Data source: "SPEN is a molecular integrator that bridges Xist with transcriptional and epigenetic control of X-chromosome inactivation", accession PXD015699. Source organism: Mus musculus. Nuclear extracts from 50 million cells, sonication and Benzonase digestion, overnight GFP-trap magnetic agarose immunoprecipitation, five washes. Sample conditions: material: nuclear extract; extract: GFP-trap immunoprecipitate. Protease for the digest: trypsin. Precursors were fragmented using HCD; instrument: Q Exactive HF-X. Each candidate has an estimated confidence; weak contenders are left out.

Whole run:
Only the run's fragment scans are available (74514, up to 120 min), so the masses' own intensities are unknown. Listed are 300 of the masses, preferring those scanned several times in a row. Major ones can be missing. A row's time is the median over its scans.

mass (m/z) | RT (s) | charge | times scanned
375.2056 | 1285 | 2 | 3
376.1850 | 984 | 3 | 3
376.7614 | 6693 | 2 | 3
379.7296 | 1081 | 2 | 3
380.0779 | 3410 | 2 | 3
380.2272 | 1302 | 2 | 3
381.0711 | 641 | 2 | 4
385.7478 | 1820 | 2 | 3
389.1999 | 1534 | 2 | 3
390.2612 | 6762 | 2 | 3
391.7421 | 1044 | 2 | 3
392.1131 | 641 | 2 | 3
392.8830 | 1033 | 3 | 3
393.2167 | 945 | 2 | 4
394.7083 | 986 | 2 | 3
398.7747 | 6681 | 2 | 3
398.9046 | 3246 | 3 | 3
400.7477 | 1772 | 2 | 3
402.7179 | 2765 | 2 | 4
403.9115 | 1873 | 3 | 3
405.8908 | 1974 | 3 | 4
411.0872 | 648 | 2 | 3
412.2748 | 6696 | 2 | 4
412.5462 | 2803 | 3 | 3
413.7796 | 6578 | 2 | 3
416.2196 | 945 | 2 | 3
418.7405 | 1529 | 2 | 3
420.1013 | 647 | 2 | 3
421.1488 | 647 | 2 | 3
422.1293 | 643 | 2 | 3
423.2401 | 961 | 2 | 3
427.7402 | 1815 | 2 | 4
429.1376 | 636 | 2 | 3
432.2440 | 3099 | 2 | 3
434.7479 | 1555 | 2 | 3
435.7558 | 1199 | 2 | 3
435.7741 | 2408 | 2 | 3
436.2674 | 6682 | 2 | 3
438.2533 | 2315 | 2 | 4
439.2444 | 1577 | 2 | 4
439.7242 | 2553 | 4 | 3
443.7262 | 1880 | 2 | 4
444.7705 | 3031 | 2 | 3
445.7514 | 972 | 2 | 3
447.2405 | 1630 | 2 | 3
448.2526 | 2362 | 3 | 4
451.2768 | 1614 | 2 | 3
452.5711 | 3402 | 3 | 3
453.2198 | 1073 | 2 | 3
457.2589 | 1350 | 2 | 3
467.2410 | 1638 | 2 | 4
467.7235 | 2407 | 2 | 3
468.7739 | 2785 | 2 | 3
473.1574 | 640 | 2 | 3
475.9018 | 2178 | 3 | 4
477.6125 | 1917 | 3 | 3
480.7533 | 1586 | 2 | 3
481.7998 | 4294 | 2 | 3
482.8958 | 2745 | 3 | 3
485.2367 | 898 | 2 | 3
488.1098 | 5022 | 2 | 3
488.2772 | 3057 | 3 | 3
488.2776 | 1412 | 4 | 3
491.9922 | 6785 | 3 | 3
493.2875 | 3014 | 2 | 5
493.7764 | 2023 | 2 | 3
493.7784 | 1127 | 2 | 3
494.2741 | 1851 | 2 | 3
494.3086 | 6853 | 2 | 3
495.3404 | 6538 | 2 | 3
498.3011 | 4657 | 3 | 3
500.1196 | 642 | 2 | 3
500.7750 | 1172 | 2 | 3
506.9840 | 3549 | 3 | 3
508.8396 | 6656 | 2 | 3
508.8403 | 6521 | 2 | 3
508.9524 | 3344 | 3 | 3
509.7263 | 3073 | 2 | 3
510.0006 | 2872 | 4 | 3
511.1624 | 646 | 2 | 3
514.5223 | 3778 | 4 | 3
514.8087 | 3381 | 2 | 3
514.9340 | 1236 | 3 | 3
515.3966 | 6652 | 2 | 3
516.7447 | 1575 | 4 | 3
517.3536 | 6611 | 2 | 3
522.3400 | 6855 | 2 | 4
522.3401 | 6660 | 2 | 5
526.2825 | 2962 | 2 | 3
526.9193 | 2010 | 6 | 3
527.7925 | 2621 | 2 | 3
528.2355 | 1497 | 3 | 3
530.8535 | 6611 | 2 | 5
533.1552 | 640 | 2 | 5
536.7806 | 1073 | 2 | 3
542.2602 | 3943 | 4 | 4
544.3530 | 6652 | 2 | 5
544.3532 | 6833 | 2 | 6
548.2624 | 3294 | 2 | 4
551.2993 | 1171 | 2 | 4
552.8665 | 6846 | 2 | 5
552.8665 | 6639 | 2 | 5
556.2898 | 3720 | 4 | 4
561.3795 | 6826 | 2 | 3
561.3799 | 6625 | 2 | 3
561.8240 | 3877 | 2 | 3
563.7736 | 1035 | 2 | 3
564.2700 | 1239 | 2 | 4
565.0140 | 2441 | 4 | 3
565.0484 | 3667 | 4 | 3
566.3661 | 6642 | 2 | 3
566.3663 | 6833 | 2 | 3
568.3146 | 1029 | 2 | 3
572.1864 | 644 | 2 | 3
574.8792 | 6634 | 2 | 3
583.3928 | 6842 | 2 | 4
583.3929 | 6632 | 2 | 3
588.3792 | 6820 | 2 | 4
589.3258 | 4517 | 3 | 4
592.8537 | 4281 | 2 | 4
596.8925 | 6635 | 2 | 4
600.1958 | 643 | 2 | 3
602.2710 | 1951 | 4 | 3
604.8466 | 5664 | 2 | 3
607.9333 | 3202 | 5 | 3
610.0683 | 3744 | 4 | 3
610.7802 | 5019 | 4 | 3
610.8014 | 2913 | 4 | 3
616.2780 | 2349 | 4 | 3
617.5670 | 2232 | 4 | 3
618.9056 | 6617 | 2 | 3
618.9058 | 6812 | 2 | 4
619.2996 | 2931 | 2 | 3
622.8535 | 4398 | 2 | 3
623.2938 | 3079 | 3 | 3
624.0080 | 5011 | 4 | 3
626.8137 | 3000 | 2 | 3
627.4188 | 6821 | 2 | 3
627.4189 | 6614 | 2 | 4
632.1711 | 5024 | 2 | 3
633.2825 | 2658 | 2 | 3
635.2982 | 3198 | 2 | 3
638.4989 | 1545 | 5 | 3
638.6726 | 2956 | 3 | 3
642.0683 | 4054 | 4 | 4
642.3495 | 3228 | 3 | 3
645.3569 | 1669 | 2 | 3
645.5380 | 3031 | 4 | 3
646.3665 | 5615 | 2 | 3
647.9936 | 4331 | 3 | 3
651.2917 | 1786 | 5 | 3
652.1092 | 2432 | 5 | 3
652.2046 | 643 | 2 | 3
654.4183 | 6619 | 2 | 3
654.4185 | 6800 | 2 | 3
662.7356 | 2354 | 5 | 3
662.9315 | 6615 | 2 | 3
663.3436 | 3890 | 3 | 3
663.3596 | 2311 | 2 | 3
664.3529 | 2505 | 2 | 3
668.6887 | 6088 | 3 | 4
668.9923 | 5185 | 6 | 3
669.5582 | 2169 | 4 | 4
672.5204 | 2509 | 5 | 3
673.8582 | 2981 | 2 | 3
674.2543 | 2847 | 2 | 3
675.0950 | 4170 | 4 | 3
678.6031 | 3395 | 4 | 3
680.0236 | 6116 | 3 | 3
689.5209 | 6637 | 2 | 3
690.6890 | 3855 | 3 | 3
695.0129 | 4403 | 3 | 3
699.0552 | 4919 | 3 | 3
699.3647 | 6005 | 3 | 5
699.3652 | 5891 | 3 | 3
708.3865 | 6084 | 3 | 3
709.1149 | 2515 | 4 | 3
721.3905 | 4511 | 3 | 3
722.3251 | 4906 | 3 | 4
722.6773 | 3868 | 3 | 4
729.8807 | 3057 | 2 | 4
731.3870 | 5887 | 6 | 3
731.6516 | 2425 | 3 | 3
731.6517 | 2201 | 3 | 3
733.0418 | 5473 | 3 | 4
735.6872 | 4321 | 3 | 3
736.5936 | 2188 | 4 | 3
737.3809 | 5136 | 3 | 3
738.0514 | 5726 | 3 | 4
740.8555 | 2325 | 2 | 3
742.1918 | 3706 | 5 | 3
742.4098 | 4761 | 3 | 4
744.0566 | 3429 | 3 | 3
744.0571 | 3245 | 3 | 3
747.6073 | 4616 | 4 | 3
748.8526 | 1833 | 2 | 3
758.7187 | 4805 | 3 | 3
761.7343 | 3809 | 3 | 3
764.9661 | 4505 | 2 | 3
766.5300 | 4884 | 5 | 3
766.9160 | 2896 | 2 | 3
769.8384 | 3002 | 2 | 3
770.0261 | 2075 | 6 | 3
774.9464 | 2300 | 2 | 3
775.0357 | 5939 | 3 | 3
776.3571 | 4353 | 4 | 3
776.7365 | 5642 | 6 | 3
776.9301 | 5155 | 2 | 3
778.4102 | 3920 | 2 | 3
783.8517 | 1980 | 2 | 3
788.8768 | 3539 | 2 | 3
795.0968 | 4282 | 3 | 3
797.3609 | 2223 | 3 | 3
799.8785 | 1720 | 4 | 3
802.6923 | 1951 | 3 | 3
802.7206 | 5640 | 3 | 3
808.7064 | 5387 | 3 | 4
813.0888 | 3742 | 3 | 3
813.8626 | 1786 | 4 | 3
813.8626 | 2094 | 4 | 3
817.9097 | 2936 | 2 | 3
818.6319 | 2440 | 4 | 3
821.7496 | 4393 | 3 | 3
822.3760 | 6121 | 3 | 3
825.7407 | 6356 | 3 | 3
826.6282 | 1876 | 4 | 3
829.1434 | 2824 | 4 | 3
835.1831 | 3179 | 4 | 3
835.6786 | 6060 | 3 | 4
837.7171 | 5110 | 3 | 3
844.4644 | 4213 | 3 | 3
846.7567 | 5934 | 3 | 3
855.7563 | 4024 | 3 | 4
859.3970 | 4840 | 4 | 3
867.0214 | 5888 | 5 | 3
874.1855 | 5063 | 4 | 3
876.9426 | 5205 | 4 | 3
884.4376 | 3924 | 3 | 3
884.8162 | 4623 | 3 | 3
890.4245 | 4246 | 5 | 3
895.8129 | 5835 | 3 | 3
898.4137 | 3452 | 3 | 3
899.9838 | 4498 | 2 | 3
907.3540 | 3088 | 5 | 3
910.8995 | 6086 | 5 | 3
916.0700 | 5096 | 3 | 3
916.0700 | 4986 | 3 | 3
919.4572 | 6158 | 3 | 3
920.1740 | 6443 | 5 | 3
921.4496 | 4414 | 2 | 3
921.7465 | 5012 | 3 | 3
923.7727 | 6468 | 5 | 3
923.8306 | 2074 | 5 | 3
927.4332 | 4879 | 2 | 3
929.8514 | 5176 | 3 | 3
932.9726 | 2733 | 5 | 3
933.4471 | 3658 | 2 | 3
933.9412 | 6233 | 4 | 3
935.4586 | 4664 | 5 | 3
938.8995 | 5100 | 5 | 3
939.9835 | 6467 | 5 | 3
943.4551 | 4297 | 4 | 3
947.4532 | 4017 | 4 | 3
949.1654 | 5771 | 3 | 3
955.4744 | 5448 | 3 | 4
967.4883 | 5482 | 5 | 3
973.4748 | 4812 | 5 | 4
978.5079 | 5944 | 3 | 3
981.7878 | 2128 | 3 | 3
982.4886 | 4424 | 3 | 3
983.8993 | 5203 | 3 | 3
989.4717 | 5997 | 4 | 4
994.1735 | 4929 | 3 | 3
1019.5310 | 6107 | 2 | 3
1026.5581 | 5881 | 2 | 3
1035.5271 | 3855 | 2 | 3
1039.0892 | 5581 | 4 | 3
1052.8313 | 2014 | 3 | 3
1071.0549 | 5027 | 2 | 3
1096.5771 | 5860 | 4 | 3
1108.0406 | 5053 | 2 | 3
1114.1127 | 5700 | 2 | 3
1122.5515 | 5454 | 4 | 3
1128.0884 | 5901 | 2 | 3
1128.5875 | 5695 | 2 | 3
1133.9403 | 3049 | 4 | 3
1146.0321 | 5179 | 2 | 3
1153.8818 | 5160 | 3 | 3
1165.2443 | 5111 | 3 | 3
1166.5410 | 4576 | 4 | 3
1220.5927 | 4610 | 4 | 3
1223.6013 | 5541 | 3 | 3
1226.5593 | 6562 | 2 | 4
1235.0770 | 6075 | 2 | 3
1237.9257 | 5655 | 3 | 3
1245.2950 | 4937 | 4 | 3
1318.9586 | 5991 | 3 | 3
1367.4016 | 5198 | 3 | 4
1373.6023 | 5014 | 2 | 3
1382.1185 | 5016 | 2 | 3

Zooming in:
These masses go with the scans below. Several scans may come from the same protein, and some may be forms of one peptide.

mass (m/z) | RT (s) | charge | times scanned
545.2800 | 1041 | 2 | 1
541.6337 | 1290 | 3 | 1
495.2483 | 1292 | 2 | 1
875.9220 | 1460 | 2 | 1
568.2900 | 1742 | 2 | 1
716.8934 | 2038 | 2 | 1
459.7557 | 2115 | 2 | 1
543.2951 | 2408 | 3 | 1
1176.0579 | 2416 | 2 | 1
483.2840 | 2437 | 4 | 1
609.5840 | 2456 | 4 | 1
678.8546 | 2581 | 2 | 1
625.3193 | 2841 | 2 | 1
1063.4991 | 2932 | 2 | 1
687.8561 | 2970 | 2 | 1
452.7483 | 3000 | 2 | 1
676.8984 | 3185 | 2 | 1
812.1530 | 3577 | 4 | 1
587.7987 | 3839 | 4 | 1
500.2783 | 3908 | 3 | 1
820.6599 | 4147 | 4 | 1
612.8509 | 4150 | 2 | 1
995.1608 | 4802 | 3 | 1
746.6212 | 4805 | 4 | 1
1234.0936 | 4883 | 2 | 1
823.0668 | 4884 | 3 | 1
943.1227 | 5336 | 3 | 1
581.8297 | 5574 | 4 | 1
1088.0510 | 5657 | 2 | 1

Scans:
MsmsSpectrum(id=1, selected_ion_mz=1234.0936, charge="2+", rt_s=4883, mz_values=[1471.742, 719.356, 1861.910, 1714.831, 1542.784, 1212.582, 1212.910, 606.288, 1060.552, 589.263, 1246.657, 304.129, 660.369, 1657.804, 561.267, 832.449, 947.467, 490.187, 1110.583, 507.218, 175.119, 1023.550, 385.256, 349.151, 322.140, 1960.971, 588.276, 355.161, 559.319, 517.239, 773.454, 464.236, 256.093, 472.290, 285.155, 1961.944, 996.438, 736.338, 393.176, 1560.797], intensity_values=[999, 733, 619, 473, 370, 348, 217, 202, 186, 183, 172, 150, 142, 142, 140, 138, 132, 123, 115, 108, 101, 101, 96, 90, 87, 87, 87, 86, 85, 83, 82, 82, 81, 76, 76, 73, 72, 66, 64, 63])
Explained peaks:
- 175.119: y1+
- 385.256: y3+
- 472.290: y4+
- 559.319: y5+
- 660.369: y6+
- 773.454: y7+
- 1023.550: y9+
- 1110.583: y10+
- 1471.742: y13+
- 1542.784: y14+
- 1657.804: y15+
- 1714.831: y16+
- 1861.910: y17+
- 1960.971: y18+
- 322.140: b3+
- 393.176: b4+
- 507.218: b5+
- 606.288: b6+
- 996.438: b10+
- 304.129: b3-H2O+
- 490.187: b5-NH3+
- 588.276: b6-H2O+
- 589.263: b6-NH3+
- 736.338: b7-NH3+
- 285.155: internal ANV
- 349.151: internal YAN
Candidate: ASYANVFGDAPYTSSYLTSSPIR
Match probability: 99%

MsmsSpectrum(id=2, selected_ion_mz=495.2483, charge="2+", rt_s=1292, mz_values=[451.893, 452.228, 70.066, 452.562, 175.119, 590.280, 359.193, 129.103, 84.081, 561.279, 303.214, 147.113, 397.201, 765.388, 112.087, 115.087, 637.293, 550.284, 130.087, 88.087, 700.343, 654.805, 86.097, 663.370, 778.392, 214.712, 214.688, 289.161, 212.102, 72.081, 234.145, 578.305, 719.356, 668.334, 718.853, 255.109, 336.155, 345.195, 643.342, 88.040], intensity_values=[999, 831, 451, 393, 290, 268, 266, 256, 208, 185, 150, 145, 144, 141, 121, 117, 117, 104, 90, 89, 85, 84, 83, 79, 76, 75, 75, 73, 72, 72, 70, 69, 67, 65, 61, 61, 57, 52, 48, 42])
Explained peaks:
- 147.113: y1+
- 234.145: y2+
- 550.284: y5+
- 663.370: y6+
- 778.392: y7+
- 212.102: b2+
- 129.103: y1-H2O+
- 130.087: y1-NH3+
- 637.293: b6-H2O+
- 70.066: imm(P)
- 84.081: imm(K-NH3)
- 86.097: imm(L/I)
- 88.040: imm(D)
Candidate: NPDLSQTSK
Match probability: 99%

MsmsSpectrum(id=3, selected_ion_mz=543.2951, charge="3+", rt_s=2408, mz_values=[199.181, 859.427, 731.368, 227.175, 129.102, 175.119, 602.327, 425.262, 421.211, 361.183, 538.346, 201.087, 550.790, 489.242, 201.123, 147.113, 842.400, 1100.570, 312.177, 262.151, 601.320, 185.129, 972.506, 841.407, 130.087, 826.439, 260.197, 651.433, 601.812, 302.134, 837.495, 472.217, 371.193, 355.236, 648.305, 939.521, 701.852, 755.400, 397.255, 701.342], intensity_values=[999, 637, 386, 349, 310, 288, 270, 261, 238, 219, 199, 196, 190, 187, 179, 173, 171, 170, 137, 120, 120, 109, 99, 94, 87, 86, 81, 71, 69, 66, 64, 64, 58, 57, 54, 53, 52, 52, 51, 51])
Explained peaks:
- 147.113: y1+
- 260.197: y2+
- 397.255: y3+
- 1100.570: y9+
- 550.790: y9++
- 601.320: y10++
- 227.175: b2+
- 129.102: y1-H2O+
- 130.087: y1-NH3+
- 199.181: a2+
- 302.134: internal AET
Candidate: ILAETPDSFEKHIK
Match probability: 90%
Probably co-isolated: LLQELQGER, charge 2, m/z 543.30; its peaks: y1+ 175.119, b3+ 355.236, y3+ 361.183, y4+ 489.242, y5+ 602.327, y6+ 731.368, y7+ 859.427, y8+ 972.506

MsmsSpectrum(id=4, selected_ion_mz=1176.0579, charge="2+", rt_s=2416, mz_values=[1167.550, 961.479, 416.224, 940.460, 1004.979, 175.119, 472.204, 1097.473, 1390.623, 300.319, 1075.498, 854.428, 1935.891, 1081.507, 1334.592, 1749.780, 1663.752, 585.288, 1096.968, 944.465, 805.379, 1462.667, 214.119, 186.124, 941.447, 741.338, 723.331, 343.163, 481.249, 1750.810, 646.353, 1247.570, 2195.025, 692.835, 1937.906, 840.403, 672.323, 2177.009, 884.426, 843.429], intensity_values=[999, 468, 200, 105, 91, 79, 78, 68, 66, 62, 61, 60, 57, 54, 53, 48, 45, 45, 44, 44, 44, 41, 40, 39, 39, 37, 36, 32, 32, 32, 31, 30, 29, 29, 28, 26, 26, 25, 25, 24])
Explained peaks:
- 175.119: y1+
- 416.224: y4+
- 961.479: y9+
- 840.403: y16++
- 940.460: y18++
- 1004.979: y19++
- 214.119: b2+
- 343.163: b3+
- 472.204: b4+
- 585.288: b5+
- 672.323: b6+
- 1390.623: b13+
- 1935.891: b18+
- 2177.009: b21+
- 944.465: y9-NH3+
- 1247.570: y12-NH3+
- 1334.592: y13-NH3+
- 1462.667: y14-NH3+
- 741.338: b7-H2O+
- 854.428: b8-H2O+
- 186.124: a2+
- 1167.550: p-NH3++
Candidate: NVEELSSLQSSTDTSSNRPGSR
Match probability: 90%

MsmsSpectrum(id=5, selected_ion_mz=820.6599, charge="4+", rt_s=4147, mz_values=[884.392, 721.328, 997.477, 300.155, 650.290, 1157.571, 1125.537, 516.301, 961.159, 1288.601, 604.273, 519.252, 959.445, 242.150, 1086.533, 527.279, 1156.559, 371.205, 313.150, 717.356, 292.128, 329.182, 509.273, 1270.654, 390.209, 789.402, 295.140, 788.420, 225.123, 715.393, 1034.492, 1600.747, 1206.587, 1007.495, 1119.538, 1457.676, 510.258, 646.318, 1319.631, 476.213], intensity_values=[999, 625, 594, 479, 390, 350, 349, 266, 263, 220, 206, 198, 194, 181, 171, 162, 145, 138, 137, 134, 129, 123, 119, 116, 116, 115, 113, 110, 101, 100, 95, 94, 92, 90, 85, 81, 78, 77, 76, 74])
Explained peaks: no assignments
Candidate: no peptide assigned

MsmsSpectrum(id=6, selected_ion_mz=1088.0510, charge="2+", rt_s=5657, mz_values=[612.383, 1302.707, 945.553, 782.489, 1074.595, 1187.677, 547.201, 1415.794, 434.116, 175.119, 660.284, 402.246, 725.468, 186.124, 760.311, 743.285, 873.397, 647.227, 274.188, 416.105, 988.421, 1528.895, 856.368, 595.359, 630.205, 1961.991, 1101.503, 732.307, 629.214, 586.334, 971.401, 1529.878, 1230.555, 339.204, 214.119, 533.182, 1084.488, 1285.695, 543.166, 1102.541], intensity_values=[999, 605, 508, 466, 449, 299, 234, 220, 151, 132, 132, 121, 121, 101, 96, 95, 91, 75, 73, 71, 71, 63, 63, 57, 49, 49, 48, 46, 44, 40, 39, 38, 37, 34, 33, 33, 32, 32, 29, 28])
Explained peaks: no assignments
Candidate: not identified

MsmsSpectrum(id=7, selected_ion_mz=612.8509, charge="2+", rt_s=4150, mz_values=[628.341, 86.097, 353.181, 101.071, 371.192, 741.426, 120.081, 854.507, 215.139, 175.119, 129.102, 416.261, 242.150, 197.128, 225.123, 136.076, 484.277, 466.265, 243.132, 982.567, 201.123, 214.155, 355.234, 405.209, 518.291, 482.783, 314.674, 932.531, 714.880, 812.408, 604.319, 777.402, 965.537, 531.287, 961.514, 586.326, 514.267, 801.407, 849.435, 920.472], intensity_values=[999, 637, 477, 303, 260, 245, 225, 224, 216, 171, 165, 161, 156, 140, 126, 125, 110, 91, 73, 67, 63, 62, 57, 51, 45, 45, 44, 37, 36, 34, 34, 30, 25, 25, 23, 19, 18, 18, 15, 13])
Explained peaks:
- 175.119: y1+
- 416.261: y3+
- 531.287: y4+
- 628.341: y5+
- 314.674: y5++
- 741.426: y6+
- 854.507: y7+
- 982.567: y8+
- 243.132: b2+
- 371.192: b3+
- 484.277: b4+
- 514.267: y4-NH3+
- 965.537: y8-NH3+
- 482.783: y8-H2O++
- 225.123: b2-H2O+
- 353.181: b3-H2O+
- 466.265: b4-H2O+
- 920.472: b8-NH3+
- 215.139: a2+
- 214.155: internal LQ-CO
- 242.150: internal LQ
- 355.234: internal LQL
- 86.097: imm(L/I)
- 101.071: imm(Q)
Candidate: ELQLIPDQLR
Match probability: 99%

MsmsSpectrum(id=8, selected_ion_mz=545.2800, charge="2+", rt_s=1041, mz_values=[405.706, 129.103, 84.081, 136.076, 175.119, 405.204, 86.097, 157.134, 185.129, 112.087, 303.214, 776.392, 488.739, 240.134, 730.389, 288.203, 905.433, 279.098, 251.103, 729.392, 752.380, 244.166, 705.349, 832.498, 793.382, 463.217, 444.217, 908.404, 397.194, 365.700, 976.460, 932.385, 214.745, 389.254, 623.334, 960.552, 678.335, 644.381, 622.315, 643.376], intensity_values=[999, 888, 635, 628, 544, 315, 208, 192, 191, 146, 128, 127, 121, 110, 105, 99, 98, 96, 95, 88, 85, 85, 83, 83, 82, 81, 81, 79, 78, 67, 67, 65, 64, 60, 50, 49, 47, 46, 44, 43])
Explained peaks:
- 175.119: y1+
- 705.349: y6+
- 776.392: y7+
- 905.433: y8+
- 976.460: y9+
- 488.739: y9++
- 185.129: b2+
- 444.217: y8-H2O++
- 157.134: a2+
- 84.081: imm(K-NH3)
- 86.097: imm(L/I)
- 112.087: imm(R-NH3)
Candidate: LAEADSEKAR
Match probability: 98%

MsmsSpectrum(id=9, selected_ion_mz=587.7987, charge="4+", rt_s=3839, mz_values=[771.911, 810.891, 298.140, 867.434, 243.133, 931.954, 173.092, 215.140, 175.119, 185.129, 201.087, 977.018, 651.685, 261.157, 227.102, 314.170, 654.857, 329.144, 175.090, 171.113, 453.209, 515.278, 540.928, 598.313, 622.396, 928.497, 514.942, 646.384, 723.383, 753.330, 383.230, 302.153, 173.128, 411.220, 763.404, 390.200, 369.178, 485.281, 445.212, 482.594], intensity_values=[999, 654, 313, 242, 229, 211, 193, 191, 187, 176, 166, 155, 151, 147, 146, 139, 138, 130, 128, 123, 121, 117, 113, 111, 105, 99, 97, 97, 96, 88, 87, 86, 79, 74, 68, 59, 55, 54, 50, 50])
Explained peaks:
- 261.157: y3+
- 390.200: y4+
- 810.891: y14++
- 540.928: y14+++
- 867.434: y15++
- 931.954: y16++
- 171.113: b2+
- 302.153: b3+
- 314.170: internal ALE
- 445.212: internal MALE
Candidate: GLMALELPQRWGKDSEFEGGK
Match probability: 90%

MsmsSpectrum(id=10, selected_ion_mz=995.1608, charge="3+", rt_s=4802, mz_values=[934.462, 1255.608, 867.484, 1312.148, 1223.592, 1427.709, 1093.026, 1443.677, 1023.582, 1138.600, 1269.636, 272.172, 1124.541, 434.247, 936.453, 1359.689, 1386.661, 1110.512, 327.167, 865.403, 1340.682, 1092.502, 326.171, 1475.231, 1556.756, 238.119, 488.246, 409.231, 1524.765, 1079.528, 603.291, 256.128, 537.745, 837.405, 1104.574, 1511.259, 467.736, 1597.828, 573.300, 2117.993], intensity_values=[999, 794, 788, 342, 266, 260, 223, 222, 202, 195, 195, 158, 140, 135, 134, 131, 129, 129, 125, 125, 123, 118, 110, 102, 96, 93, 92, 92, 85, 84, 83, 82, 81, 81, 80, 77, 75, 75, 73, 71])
Explained peaks:
- 272.172: y2+
- 409.231: y3+
- 867.484: y7+
- 434.247: y7++
- 1023.582: y9+
- 1138.600: y10+
- 1269.636: y11+
- 1340.682: y12+
- 1427.709: y13+
- 1597.828: y15+
- 573.300: b5+
- 865.403: b7+
- 936.453: b8+
- 1110.512: b10+
- 1223.592: b11+
- 1386.661: b12+
- 1443.677: b13+
- 1556.756: b14+
- 1092.502: b10-H2O+
- 603.291: b11-H2O++
Candidate: RTDSIYEASSLYGISAMDGVPFTLHPR
Match probability: 99%

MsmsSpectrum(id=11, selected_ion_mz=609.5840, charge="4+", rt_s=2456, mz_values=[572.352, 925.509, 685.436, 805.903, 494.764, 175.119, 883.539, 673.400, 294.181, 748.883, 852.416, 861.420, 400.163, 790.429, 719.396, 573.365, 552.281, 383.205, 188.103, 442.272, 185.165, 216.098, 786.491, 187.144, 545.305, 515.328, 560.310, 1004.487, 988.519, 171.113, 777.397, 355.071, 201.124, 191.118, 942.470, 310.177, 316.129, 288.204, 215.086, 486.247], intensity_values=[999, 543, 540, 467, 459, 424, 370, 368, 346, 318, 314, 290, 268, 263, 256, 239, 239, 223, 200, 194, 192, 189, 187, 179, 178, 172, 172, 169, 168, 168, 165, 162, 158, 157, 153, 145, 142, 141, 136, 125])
Explained peaks:
- 175.119: y1+
- 288.204: y2+
- 515.328: y4+
- 572.352: y5+
- 685.436: y6+
- 786.491: y7+
- 883.539: y8+
- 442.272: y8++
- 400.163: b3+
Candidate: FDHLADRKPQSKEPTLGNLLR
Match probability: 90%

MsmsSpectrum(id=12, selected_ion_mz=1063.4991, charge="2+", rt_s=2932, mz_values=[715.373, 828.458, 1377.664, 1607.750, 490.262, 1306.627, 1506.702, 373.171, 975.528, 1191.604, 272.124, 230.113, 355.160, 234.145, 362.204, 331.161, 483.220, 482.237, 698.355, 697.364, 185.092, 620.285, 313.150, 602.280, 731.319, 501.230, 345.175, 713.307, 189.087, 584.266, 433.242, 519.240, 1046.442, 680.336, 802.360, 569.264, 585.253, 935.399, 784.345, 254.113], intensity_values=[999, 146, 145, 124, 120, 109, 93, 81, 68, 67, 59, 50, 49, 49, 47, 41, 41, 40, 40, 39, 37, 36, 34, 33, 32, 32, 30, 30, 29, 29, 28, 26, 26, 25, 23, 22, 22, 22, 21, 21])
Explained peaks:
- 234.145: y2+
- 362.204: y3+
- 433.242: y4+
- 490.262: y5+
- 715.373: y7+
- 828.458: y8+
- 975.528: y9+
- 1191.604: y11+
- 1306.627: y12+
- 1377.664: y13+
- 1506.702: y14+
- 1607.750: y15+
- 189.087: b2+
- 519.240: b5+
- 620.285: b6+
- 935.399: b9+
- 345.175: y3-NH3+
- 697.364: y7-H2O+
- 698.355: y7-NH3+
- 680.336: y13-H2O++
- 272.124: b3-H2O+
- 373.171: b4-H2O+
- 501.230: b5-H2O+
- 602.280: b6-H2O+
- 731.319: b7-H2O+
- 802.360: b8-H2O+
- 230.113: internal TQ
- 313.150: internal TTQ-H2O
- 331.161: internal TTQ
- 482.237: internal PQGAQ
- 569.264: internal PQGAQS
Candidate: STTTQTEADESFLPQGAQSK
Match probability: 99%

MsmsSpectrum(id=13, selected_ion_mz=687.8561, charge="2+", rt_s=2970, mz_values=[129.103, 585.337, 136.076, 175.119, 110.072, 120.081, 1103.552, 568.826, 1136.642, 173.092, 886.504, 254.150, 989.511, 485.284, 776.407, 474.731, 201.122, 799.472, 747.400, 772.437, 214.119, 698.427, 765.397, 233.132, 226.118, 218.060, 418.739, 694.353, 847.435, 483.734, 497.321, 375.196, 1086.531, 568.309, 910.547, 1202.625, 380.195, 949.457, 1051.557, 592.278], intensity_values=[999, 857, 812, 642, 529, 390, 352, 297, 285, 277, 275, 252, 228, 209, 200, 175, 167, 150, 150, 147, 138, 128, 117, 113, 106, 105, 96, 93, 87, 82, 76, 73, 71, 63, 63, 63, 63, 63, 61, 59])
Explained peaks:
- 175.119: y1+
- 375.196: y3+
- 585.337: y5+
- 698.427: y6+
- 799.472: y7+
- 886.504: y8+
- 989.511: y9+
- 1103.552: y10+
- 1202.625: y11+
- 173.092: b2+
- 568.309: y5-NH3+
- 1086.531: y10-NH3+
- 254.150: b3-H2O+
Candidate: ATVNCSTIPIAER
Match probability: 99%

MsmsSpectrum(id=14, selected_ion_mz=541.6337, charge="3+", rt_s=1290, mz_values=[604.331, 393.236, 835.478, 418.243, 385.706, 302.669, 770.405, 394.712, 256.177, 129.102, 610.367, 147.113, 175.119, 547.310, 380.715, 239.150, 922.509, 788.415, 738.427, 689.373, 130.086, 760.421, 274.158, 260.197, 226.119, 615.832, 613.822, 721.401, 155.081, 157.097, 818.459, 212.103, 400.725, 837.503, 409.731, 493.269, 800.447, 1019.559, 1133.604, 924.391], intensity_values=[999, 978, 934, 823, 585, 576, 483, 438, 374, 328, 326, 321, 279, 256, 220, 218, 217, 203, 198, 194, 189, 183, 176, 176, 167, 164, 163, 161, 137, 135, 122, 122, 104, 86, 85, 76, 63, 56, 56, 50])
Explained peaks:
- 147.113: y1+
- 260.197: y2+
- 610.367: y5+
- 738.427: y6+
- 835.478: y7+
- 418.243: y7++
- 922.509: y8+
- 1019.559: y9+
- 1133.604: y11+
- 615.832: y12++
- 256.177: b2+
- 393.236: b3+
- 547.310: b5+
- 274.158: b5++
- 604.331: b6+
- 302.669: b6++
- 788.415: b8+
- 394.712: b8++
- 613.822: b12++
- 129.102: y1-H2O+
- 130.086: y1-NH3+
- 721.401: y6-NH3+
- 818.459: y7-NH3+
- 409.731: y7-NH3++
- 239.150: b2-NH3+
- 770.405: b8-H2O+
- 385.706: b8-H2O++
- 760.421: a8+
- 155.081: internal PG
- 212.103: internal PGG
- 226.119: internal PQ
- 689.373: internal PQVNHL
Candidate: VRHPGGPSPQVNHLK
Match probability: 99%

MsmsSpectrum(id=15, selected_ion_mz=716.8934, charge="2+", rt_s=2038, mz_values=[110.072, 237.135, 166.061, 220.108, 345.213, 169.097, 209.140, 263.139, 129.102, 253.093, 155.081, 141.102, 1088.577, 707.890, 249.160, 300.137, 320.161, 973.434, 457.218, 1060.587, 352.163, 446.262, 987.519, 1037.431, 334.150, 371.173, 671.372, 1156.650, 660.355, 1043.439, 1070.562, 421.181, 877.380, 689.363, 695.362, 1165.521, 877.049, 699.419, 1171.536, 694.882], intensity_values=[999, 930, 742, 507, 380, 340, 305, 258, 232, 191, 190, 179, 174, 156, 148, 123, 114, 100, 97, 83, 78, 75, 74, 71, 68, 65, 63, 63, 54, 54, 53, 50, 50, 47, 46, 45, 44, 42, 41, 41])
Explained peaks:
- 345.213: y3+
- 446.262: y4+
- 671.372: y6+
- 1156.650: y10+
- 660.355: y11++
- 987.519: b8+
- 1088.577: b9+
- 129.102: y1-H2O+
- 1070.562: b9-H2O+
- 249.160: a2+
- 1060.587: a9+
- 707.890: p-H2O++
Candidate: IYSLREPQTPTK
Match probability: 90%

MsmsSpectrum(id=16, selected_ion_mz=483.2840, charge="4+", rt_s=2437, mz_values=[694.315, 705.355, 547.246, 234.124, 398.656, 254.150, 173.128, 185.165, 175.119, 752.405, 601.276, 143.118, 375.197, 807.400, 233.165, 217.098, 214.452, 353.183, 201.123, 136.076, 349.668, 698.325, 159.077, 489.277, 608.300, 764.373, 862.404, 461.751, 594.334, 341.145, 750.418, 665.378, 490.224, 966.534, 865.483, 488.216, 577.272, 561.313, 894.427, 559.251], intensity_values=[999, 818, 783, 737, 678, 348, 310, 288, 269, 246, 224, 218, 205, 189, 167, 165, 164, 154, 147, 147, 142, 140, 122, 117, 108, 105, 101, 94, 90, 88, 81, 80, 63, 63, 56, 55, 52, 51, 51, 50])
Explained peaks:
- 594.334: y4+
- 665.378: y5+
- 752.405: y6+
- 865.483: y7+
- 966.534: y8+
- 750.418: b14++
- 185.165: a2+
- 136.076: imm(Y)
Candidate: VLSPQKPTITLSAYQRK
Match probability: 90%

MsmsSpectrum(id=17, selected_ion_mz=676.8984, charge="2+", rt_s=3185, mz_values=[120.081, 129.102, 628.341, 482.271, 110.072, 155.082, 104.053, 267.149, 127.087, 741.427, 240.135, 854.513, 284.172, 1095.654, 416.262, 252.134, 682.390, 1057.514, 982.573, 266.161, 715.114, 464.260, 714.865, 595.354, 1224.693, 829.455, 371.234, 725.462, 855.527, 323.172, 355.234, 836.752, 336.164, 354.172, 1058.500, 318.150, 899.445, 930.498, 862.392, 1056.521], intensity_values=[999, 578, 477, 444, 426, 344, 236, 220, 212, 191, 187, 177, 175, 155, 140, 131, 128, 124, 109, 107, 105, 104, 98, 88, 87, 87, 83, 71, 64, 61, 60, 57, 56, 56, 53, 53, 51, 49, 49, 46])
Relative to scan 7, the neutral mass is about 128.10 Da heavier. Recurring here: scan 7's y3+, y5+, y6+, y7+ and y8+. Shifted by that mass: that scan's b2+ to 371.234 (b3+ here).
Explained peaks:
- 416.262: y3+
- 628.341: y5+
- 741.427: y6+
- 854.513: y7+
- 982.573: y8+
- 1095.654: y9+
- 1224.693: y10+
- 371.234: b3+
- 725.462: b6+
- 240.135: b2-H2O+
- 595.354: b5-NH3+
- 355.234: internal LQL
Candidate: KELQLIPDQLR
Match probability: 99%

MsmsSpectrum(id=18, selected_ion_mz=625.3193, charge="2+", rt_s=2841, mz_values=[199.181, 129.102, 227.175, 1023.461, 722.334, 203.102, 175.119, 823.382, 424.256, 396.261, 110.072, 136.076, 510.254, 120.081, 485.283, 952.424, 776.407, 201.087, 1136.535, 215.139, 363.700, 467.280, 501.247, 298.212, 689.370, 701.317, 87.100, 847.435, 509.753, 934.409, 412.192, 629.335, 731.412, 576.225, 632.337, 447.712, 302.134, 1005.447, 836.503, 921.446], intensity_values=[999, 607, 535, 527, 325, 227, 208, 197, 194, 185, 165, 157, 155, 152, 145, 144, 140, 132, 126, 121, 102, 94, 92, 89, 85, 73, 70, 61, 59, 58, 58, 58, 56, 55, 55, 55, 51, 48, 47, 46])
Relative to scan 3, this peptide measures about 378.24 Da lighter. Recurring here: scan 3's b2+. Shifted by that mass, divided by the ion's charge: scan 3's y9+ to 722.334 (y6+ here), y10++ to 412.192 (y7++ here).
Explained peaks:
- 510.254: y4+
- 722.334: y6+
- 823.382: y7+
- 412.192: y7++
- 952.424: y8+
- 1023.461: y9+
- 1136.535: y10+
- 227.175: b2+
- 298.212: b3+
- 129.102: y1-H2O+
- 934.409: y8-H2O+
- 1005.447: y9-H2O+
- 199.181: a2+
- 201.087: internal AE
- 302.134: internal AET
- 576.225: internal PDSFE
- 120.081: imm(F)
Candidate: ILAETPDSFEK
Match probability: 99%

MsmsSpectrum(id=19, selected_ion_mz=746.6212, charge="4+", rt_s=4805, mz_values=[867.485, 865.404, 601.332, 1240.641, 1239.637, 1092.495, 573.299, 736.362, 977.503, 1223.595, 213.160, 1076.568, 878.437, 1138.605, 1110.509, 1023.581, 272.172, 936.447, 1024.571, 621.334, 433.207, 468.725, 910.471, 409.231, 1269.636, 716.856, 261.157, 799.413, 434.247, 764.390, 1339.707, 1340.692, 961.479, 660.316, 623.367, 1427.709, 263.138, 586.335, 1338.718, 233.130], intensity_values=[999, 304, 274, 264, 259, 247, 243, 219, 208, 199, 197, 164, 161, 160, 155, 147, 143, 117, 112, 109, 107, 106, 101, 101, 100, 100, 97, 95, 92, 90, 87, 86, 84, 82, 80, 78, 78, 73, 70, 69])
Same neutral mass as scan 10, at another charge and at about the same time. Shared peaks include scan 10's y3+, y7+, y7++, y9+, y10+, y11+, y12+ and y13+.
Explained peaks:
- 272.172: y2+
- 409.231: y3+
- 623.367: y5+
- 867.485: y7+
- 434.247: y7++
- 1023.581: y9+
- 1138.605: y10+
- 1269.636: y11+
- 1340.692: y12+
- 1427.709: y13+
- 799.413: y15++
- 573.299: b5+
- 736.362: b6+
- 865.404: b7+
- 433.207: b7++
- 936.447: b8+
- 468.725: b8++
- 1110.509: b10+
- 1223.595: b11+
- 1092.495: b10-H2O+
Candidate: RTDSIYEASSLYGISAMDGVPFTLHPR
Match probability: 99%
Probably co-isolated: LVEGILHAPDAGWGNLVYVVNYPKDNK, charge 4, m/z 746.14; its peaks: b2+ 213.160, y2+ 261.157, y5+ 601.332, y7+ 878.437, y8+ 977.503, y10+ 1239.637

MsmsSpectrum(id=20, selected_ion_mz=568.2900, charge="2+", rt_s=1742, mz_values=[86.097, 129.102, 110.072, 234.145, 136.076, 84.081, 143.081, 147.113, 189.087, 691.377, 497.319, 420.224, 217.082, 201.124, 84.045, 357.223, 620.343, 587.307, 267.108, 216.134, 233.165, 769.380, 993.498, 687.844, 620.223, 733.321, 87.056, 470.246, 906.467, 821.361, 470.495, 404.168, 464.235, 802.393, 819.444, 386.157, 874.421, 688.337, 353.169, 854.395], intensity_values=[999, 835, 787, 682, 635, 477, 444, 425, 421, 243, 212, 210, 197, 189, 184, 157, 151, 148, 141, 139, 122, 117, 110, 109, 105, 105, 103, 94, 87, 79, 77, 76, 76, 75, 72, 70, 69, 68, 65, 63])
Explained peaks:
- 147.113: y1+
- 234.145: y2+
- 420.224: y3+
- 620.343: y5+
- 691.377: y6+
- 819.444: y7+
- 906.467: y8+
- 993.498: y9+
- 143.081: b2+
- 129.102: y1-H2O+
- 216.134: y2-H2O+
- 84.045: imm(Q-NH3)
- 84.081: imm(K-NH3)
Candidate: AASSQATVWSK
Match probability: 99%

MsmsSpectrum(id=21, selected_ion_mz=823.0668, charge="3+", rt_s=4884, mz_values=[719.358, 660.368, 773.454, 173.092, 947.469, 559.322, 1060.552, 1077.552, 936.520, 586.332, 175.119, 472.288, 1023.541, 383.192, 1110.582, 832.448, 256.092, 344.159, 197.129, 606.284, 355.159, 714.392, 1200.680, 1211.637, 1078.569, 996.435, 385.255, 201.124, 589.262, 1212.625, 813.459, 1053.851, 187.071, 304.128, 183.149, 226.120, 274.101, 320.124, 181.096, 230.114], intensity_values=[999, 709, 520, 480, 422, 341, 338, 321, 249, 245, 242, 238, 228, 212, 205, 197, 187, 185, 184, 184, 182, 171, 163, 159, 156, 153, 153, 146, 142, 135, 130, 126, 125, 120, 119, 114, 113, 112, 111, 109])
The same neutral mass as scan 1, at another charge and at about the same time. The peaks in common include that scan's y1+, y3+, y4+, y5+, y6+, y7+, y9+ and y10+.
Explained peaks:
- 175.119: y1+
- 385.255: y3+
- 472.288: y4+
- 559.322: y5+
- 660.368: y6+
- 773.454: y7+
- 936.520: y8+
- 1023.541: y9+
- 1110.582: y10+
- 1211.637: y11+
- 606.284: b6+
- 996.435: b10+
- 304.128: b3-H2O+
- 589.262: b6-NH3+
- 320.124: internal FGD
Candidate: ASYANVFGDAPYTSSYLTSSPIR
Match probability: 99%

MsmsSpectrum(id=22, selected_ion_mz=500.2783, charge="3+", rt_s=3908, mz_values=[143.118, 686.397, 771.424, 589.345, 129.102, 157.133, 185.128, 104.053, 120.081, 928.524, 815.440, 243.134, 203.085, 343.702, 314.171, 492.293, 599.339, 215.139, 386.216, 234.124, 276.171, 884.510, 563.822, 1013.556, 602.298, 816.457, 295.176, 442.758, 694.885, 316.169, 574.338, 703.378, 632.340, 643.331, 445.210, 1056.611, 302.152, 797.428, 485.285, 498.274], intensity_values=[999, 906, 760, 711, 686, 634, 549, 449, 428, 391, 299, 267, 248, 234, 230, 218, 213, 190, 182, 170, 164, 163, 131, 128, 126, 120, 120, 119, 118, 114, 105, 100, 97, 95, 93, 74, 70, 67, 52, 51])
Compared with scan 9, the neutral mass is about 849.35 Da lighter. The peaks in common include that scan's b3+. Shifted by that mass, divided by the ion's charge: that scan's y14++ to 386.216 (y6++ here), y15++ to 442.758 (y7++ here).
Explained peaks:
- 771.424: y6+
- 386.216: y6++
- 884.510: y7+
- 442.758: y7++
- 1013.556: y8+
- 563.822: y9++
- 599.339: y10++
- 302.152: b3+
- 129.102: y1-H2O+
- 498.274: y8-H2O++
- 143.118: a2+
- 314.171: internal ALE
- 316.169: internal LMA
- 445.210: internal MALE
- 104.053: imm(M)
Candidate: GLMALELPQRWGK
Match probability: 90%

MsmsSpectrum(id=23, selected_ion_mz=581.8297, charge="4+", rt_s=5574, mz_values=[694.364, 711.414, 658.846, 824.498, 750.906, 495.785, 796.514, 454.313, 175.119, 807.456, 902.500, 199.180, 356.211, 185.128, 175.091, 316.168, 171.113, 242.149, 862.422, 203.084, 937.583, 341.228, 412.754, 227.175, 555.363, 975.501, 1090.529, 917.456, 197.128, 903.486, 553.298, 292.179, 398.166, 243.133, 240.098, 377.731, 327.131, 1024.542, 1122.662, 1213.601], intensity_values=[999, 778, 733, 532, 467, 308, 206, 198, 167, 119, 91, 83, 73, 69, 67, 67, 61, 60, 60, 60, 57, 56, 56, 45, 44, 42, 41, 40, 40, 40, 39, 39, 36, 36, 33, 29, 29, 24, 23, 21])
Explained peaks:
- 175.119: y1+
- 495.785: y8++
- 553.298: y9++
- 658.846: y12++
- 694.364: y13++
- 750.906: y14++
- 807.456: y15++
- 341.228: b3+
- 454.313: b4+
- 292.179: b5++
- 711.414: b6+
- 356.211: b6++
- 824.498: b7+
- 412.754: b7++
- 937.583: b8+
- 1122.662: b11+
- 902.500: y7-NH3+
- 185.128: internal LA
- 199.180: internal LL-CO
- 227.175: internal LL
- 242.149: internal QL
- 243.133: internal LE
- 327.131: internal GGPD
Candidate: RLALEQLLAGGPDAWAAFLRR
Match probability: 99%

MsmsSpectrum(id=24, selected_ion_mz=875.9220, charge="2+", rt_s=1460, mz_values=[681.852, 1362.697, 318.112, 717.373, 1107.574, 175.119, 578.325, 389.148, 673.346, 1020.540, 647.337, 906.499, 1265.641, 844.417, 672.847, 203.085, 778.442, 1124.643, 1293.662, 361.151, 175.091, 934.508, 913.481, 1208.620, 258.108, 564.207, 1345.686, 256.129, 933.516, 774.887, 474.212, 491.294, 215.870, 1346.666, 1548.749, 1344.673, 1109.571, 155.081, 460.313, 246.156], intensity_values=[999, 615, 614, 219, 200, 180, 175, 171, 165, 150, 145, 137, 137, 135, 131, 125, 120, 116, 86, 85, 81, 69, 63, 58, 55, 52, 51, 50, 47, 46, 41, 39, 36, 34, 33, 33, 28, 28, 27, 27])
Explained peaks:
- 175.119: y1+
- 491.294: y4+
- 578.325: y5+
- 778.442: y7+
- 906.499: y9+
- 1020.540: y10+
- 1107.574: y11+
- 1208.620: y12+
- 1265.641: y13+
- 1362.697: y14+
- 681.852: y14++
- 717.373: y15++
- 1548.749: y16+
- 774.887: y16++
- 203.085: b2+
- 318.112: b3+
- 389.148: b4+
- 672.847: y14-H2O++
- 175.091: a2+
- 361.151: a4+
- 155.081: internal PG
- 256.129: internal PGT
- 258.108: internal ADA
- 673.346: y14-H2O++ isotope
Candidate: MADAPGTSNGATVSSTKR
Match probability: 99%

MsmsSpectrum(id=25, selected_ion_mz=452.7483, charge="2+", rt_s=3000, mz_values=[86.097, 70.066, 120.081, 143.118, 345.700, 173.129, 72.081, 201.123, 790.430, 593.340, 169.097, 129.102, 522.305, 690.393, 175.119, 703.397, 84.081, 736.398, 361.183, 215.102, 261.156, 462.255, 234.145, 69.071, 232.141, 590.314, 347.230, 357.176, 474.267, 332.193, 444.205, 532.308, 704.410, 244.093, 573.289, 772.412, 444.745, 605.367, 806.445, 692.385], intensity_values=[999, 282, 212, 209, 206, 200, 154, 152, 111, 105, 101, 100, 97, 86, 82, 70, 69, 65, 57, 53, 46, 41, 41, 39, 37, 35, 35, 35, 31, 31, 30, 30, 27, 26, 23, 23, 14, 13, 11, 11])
Explained peaks:
- 175.119: y1+
- 522.305: y4+
- 593.340: y5+
- 690.393: y6+
- 345.700: y6++
- 215.102: b2+
- 169.097: internal PA
- 70.066: imm(P)
- 72.081: imm(V)
- 86.097: imm(L/I)
Candidate: VDPAAYLR
Match probability: 95%
Probably co-isolated: ISLQDLSK, charge 2, m/z 452.26; its peaks: b2+ 201.123, y2+ 234.145, y3+ 347.230, y4+ 462.255, y5+ 590.314, y6+ 703.397, y7+ 790.430

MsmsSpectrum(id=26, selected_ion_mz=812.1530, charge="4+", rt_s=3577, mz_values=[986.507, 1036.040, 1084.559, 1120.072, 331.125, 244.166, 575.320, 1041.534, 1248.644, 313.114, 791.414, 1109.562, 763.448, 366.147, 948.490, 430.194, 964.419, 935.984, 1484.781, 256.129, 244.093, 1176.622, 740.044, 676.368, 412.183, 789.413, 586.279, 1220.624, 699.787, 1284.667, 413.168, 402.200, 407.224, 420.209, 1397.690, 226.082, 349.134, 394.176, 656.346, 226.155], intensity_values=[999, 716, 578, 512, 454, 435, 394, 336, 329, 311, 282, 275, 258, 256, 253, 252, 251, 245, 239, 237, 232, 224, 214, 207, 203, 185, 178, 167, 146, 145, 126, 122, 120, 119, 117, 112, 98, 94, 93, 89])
Explained peaks:
- 244.166: y2+
- 407.224: y3+
- 575.320: y5+
- 676.368: y6+
- 1041.534: y9+
- 1284.667: y12+
- 1484.781: y14+
- 1084.559: y21++
- 1120.072: y22++
- 1176.622: y23++
- 1248.644: y25++
- 349.134: b4+
- 226.155: y2-H2O+
- 244.093: b3-H2O+
- 331.125: b4-H2O+
- 430.194: b5-H2O+
- 402.200: internal VSSQ
Candidate: SSSSVSSQGSLASSVSSHVSLTAADLHTPAYPK
Match probability: 90%

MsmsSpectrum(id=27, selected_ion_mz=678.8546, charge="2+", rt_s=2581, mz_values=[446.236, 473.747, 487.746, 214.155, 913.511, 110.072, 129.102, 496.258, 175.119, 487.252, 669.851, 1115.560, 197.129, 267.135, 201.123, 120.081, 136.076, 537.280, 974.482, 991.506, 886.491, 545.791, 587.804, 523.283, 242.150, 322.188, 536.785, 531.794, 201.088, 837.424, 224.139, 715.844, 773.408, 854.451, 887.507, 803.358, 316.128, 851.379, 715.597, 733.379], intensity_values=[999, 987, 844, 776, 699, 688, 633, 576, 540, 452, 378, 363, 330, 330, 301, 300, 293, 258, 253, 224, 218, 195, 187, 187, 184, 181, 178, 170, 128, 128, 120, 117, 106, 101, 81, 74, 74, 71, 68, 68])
Explained peaks:
- 267.135: y2+
- 773.408: y6+
- 886.491: y7+
- 1115.560: y9+
- 242.150: b2+
- 854.451: b7+
- 991.506: b8+
- 496.258: b8++
- 545.791: b9++
- 224.139: b2-H2O+
- 837.424: b7-NH3+
- 974.482: b8-NH3+
- 487.252: b8-H2O++
- 487.746: b8-NH3++
- 536.785: b9-H2O++
- 537.280: b9-NH3++
- 587.804: b10-NH3++
- 214.155: a2+
- 669.851: p-H2O++
- 201.123: internal VT
- 110.072: imm(H)
- 120.081: imm(F)
Candidate: QINDIRNHVTF
Match probability: 99%

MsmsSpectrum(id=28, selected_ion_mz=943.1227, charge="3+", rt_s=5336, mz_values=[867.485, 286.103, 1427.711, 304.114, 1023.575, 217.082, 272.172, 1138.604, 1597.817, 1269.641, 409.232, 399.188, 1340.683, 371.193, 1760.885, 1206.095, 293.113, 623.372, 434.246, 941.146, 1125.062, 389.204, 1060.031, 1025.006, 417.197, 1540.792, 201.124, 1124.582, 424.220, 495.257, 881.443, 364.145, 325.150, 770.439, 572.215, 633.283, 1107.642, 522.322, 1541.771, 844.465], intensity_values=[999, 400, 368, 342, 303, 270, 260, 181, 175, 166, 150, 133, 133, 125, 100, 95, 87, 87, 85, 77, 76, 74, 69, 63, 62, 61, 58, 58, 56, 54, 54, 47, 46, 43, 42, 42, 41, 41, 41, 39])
Against scan 19, this peptide measures about 156.11 Da lighter. Shared peaks include scan 19's y3+, y7+, y7++, y9+, y10+, y11+, y12+ and y13+. Moved by the same mass: that scan's b5+ to 417.197 (b4+ here).
Explained peaks:
- 272.172: y2+
- 409.232: y3+
- 770.439: y6+
- 867.485: y7+
- 434.246: y7++
- 1023.575: y9+
- 1138.604: y10+
- 1269.641: y11+
- 1340.683: y12+
- 1427.711: y13+
- 1540.792: y14+
- 1597.817: y15+
- 1760.885: y16+
- 1060.031: y20++
- 1206.095: y22++
- 217.082: b2+
- 304.114: b3+
- 417.197: b4+
- 286.103: b3-H2O+
- 399.188: b4-H2O+
- 389.204: a4+
- 201.124: internal SI
- 293.113: internal YE
Candidate: TDSIYEASSLYGISAMDGVPFTLHPR
Match probability: 99%

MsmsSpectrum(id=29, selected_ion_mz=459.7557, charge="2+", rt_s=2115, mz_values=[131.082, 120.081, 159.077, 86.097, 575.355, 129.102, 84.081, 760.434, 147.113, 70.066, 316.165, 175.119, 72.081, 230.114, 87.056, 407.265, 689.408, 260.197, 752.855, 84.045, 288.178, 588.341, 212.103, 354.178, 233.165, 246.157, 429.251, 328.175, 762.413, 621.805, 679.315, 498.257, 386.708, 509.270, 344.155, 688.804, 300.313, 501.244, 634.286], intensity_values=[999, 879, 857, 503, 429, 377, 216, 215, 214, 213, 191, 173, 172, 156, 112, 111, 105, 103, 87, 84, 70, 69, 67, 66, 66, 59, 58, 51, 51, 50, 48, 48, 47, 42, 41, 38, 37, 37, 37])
Explained peaks:
- 147.113: y1+
- 260.197: y2+
- 407.265: y3+
- 575.355: y5+
- 288.178: y5++
- 760.434: y7+
- 159.077: b2+
- 230.114: b3+
- 344.155: b4+
- 129.102: y1-H2O+
- 212.103: b3-H2O+
- 131.082: a2+
- 316.165: internal PAF
- 354.178: internal AANP
- 429.251: internal PAFL
- 70.066: imm(P)
- 84.081: imm(K-NH3)
- 86.097: imm(L/I)
- 87.056: imm(N)
- 120.081: imm(F)
Candidate: SAANPAFLK
Match probability: 99%

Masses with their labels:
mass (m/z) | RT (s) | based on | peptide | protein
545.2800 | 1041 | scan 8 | LAEADSEKAR | Odf2
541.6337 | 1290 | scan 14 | VRHPGGPSPQVNHLK | Znf592
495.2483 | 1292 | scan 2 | NPDLSQTSK | Znf592
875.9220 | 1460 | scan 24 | MADAPGTSNGATVSSTKR | Znf592
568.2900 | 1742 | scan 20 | AASSQATVWSK | Fam83d
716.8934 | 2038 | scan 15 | IYSLREPQTPTK | Nup88
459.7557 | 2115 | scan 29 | SAANPAFLK | Nup88
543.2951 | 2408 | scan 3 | ILAETPDSFEKHIK | Nup88
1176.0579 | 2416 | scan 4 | NVEELSSLQSSTDTSSNRPGSR | Znf592
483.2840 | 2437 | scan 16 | VLSPQKPTITLSAYQRK | Nup88
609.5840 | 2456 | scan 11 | FDHLADRKPQSKEPTLGNLLR | Fam83d
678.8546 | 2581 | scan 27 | QINDIRNHVTF | Nup88
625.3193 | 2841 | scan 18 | ILAETPDSFEK | Nup88
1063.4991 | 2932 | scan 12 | STTTQTEADESFLPQGAQSK | Fam83d
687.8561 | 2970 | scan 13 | ATVNCSTIPIAER | Nup88
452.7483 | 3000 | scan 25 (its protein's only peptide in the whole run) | VDPAAYLR | Dsn1 (rests on one peptide)
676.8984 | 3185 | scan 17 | KELQLIPDQLR | Nup88
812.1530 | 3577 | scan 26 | SSSSVSSQGSLASSVSSHVSLTAADLHTPAYPK | Fam83d
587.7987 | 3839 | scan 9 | GLMALELPQRWGKDSEFEGGK | Nup88
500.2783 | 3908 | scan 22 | GLMALELPQRWGK | Nup88
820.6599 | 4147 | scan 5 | unknown | -
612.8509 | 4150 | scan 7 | ELQLIPDQLR | Nup88
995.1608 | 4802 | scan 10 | RTDSIYEASSLYGISAMDGVPFTLHPR | Mvb12a
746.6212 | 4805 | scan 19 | RTDSIYEASSLYGISAMDGVPFTLHPR | Mvb12a
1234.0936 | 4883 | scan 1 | ASYANVFGDAPYTSSYLTSSPIR | Odf2
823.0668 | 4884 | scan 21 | ASYANVFGDAPYTSSYLTSSPIR | Odf2
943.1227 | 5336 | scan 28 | TDSIYEASSLYGISAMDGVPFTLHPR | Mvb12a
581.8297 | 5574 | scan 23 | RLALEQLLAGGPDAWAAFLRR | Fam83d
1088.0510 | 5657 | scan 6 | unknown | -

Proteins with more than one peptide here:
- Scans 1, 8 and 21: 2 peptides of Outer dense fiber protein 2 (Odf2, A3KGV1). These scans cover residues 297-306 and 802-824 of its 830 residues.
- Scans 2, 4, 14 and 24: 4 peptides of Zinc finger protein 592 (Znf592, Q8BHZ4). These scans cover residues 920-941, 1073-1096 and 1102-1119 of its 1262 residues.
- Scans 3, 7, 9, 13, 15, 16, 17, 18, 22, 27 and 29: 11 peptides of Nuclear pore complex protein Nup88 (Nup88, Q8CEC0). These scans cover residues 132-165, 201-212, 522-535, 541-549, 675-685, 708-724 and 743-753 of its 753 residues.
- Scans 10, 19 and 28: 2 peptides of Multivesicular body subunit 12A (Mvb12a, Q78HU3). These scans cover residues 197-223 of its 271 residues.
- Scans 11, 12, 20, 23 and 26: 5 peptides of Protein FAM83D (Fam83d, Q9D7I8). These scans cover residues 33-53, 308-328, 425-455 and 473-505 of its 585 residues.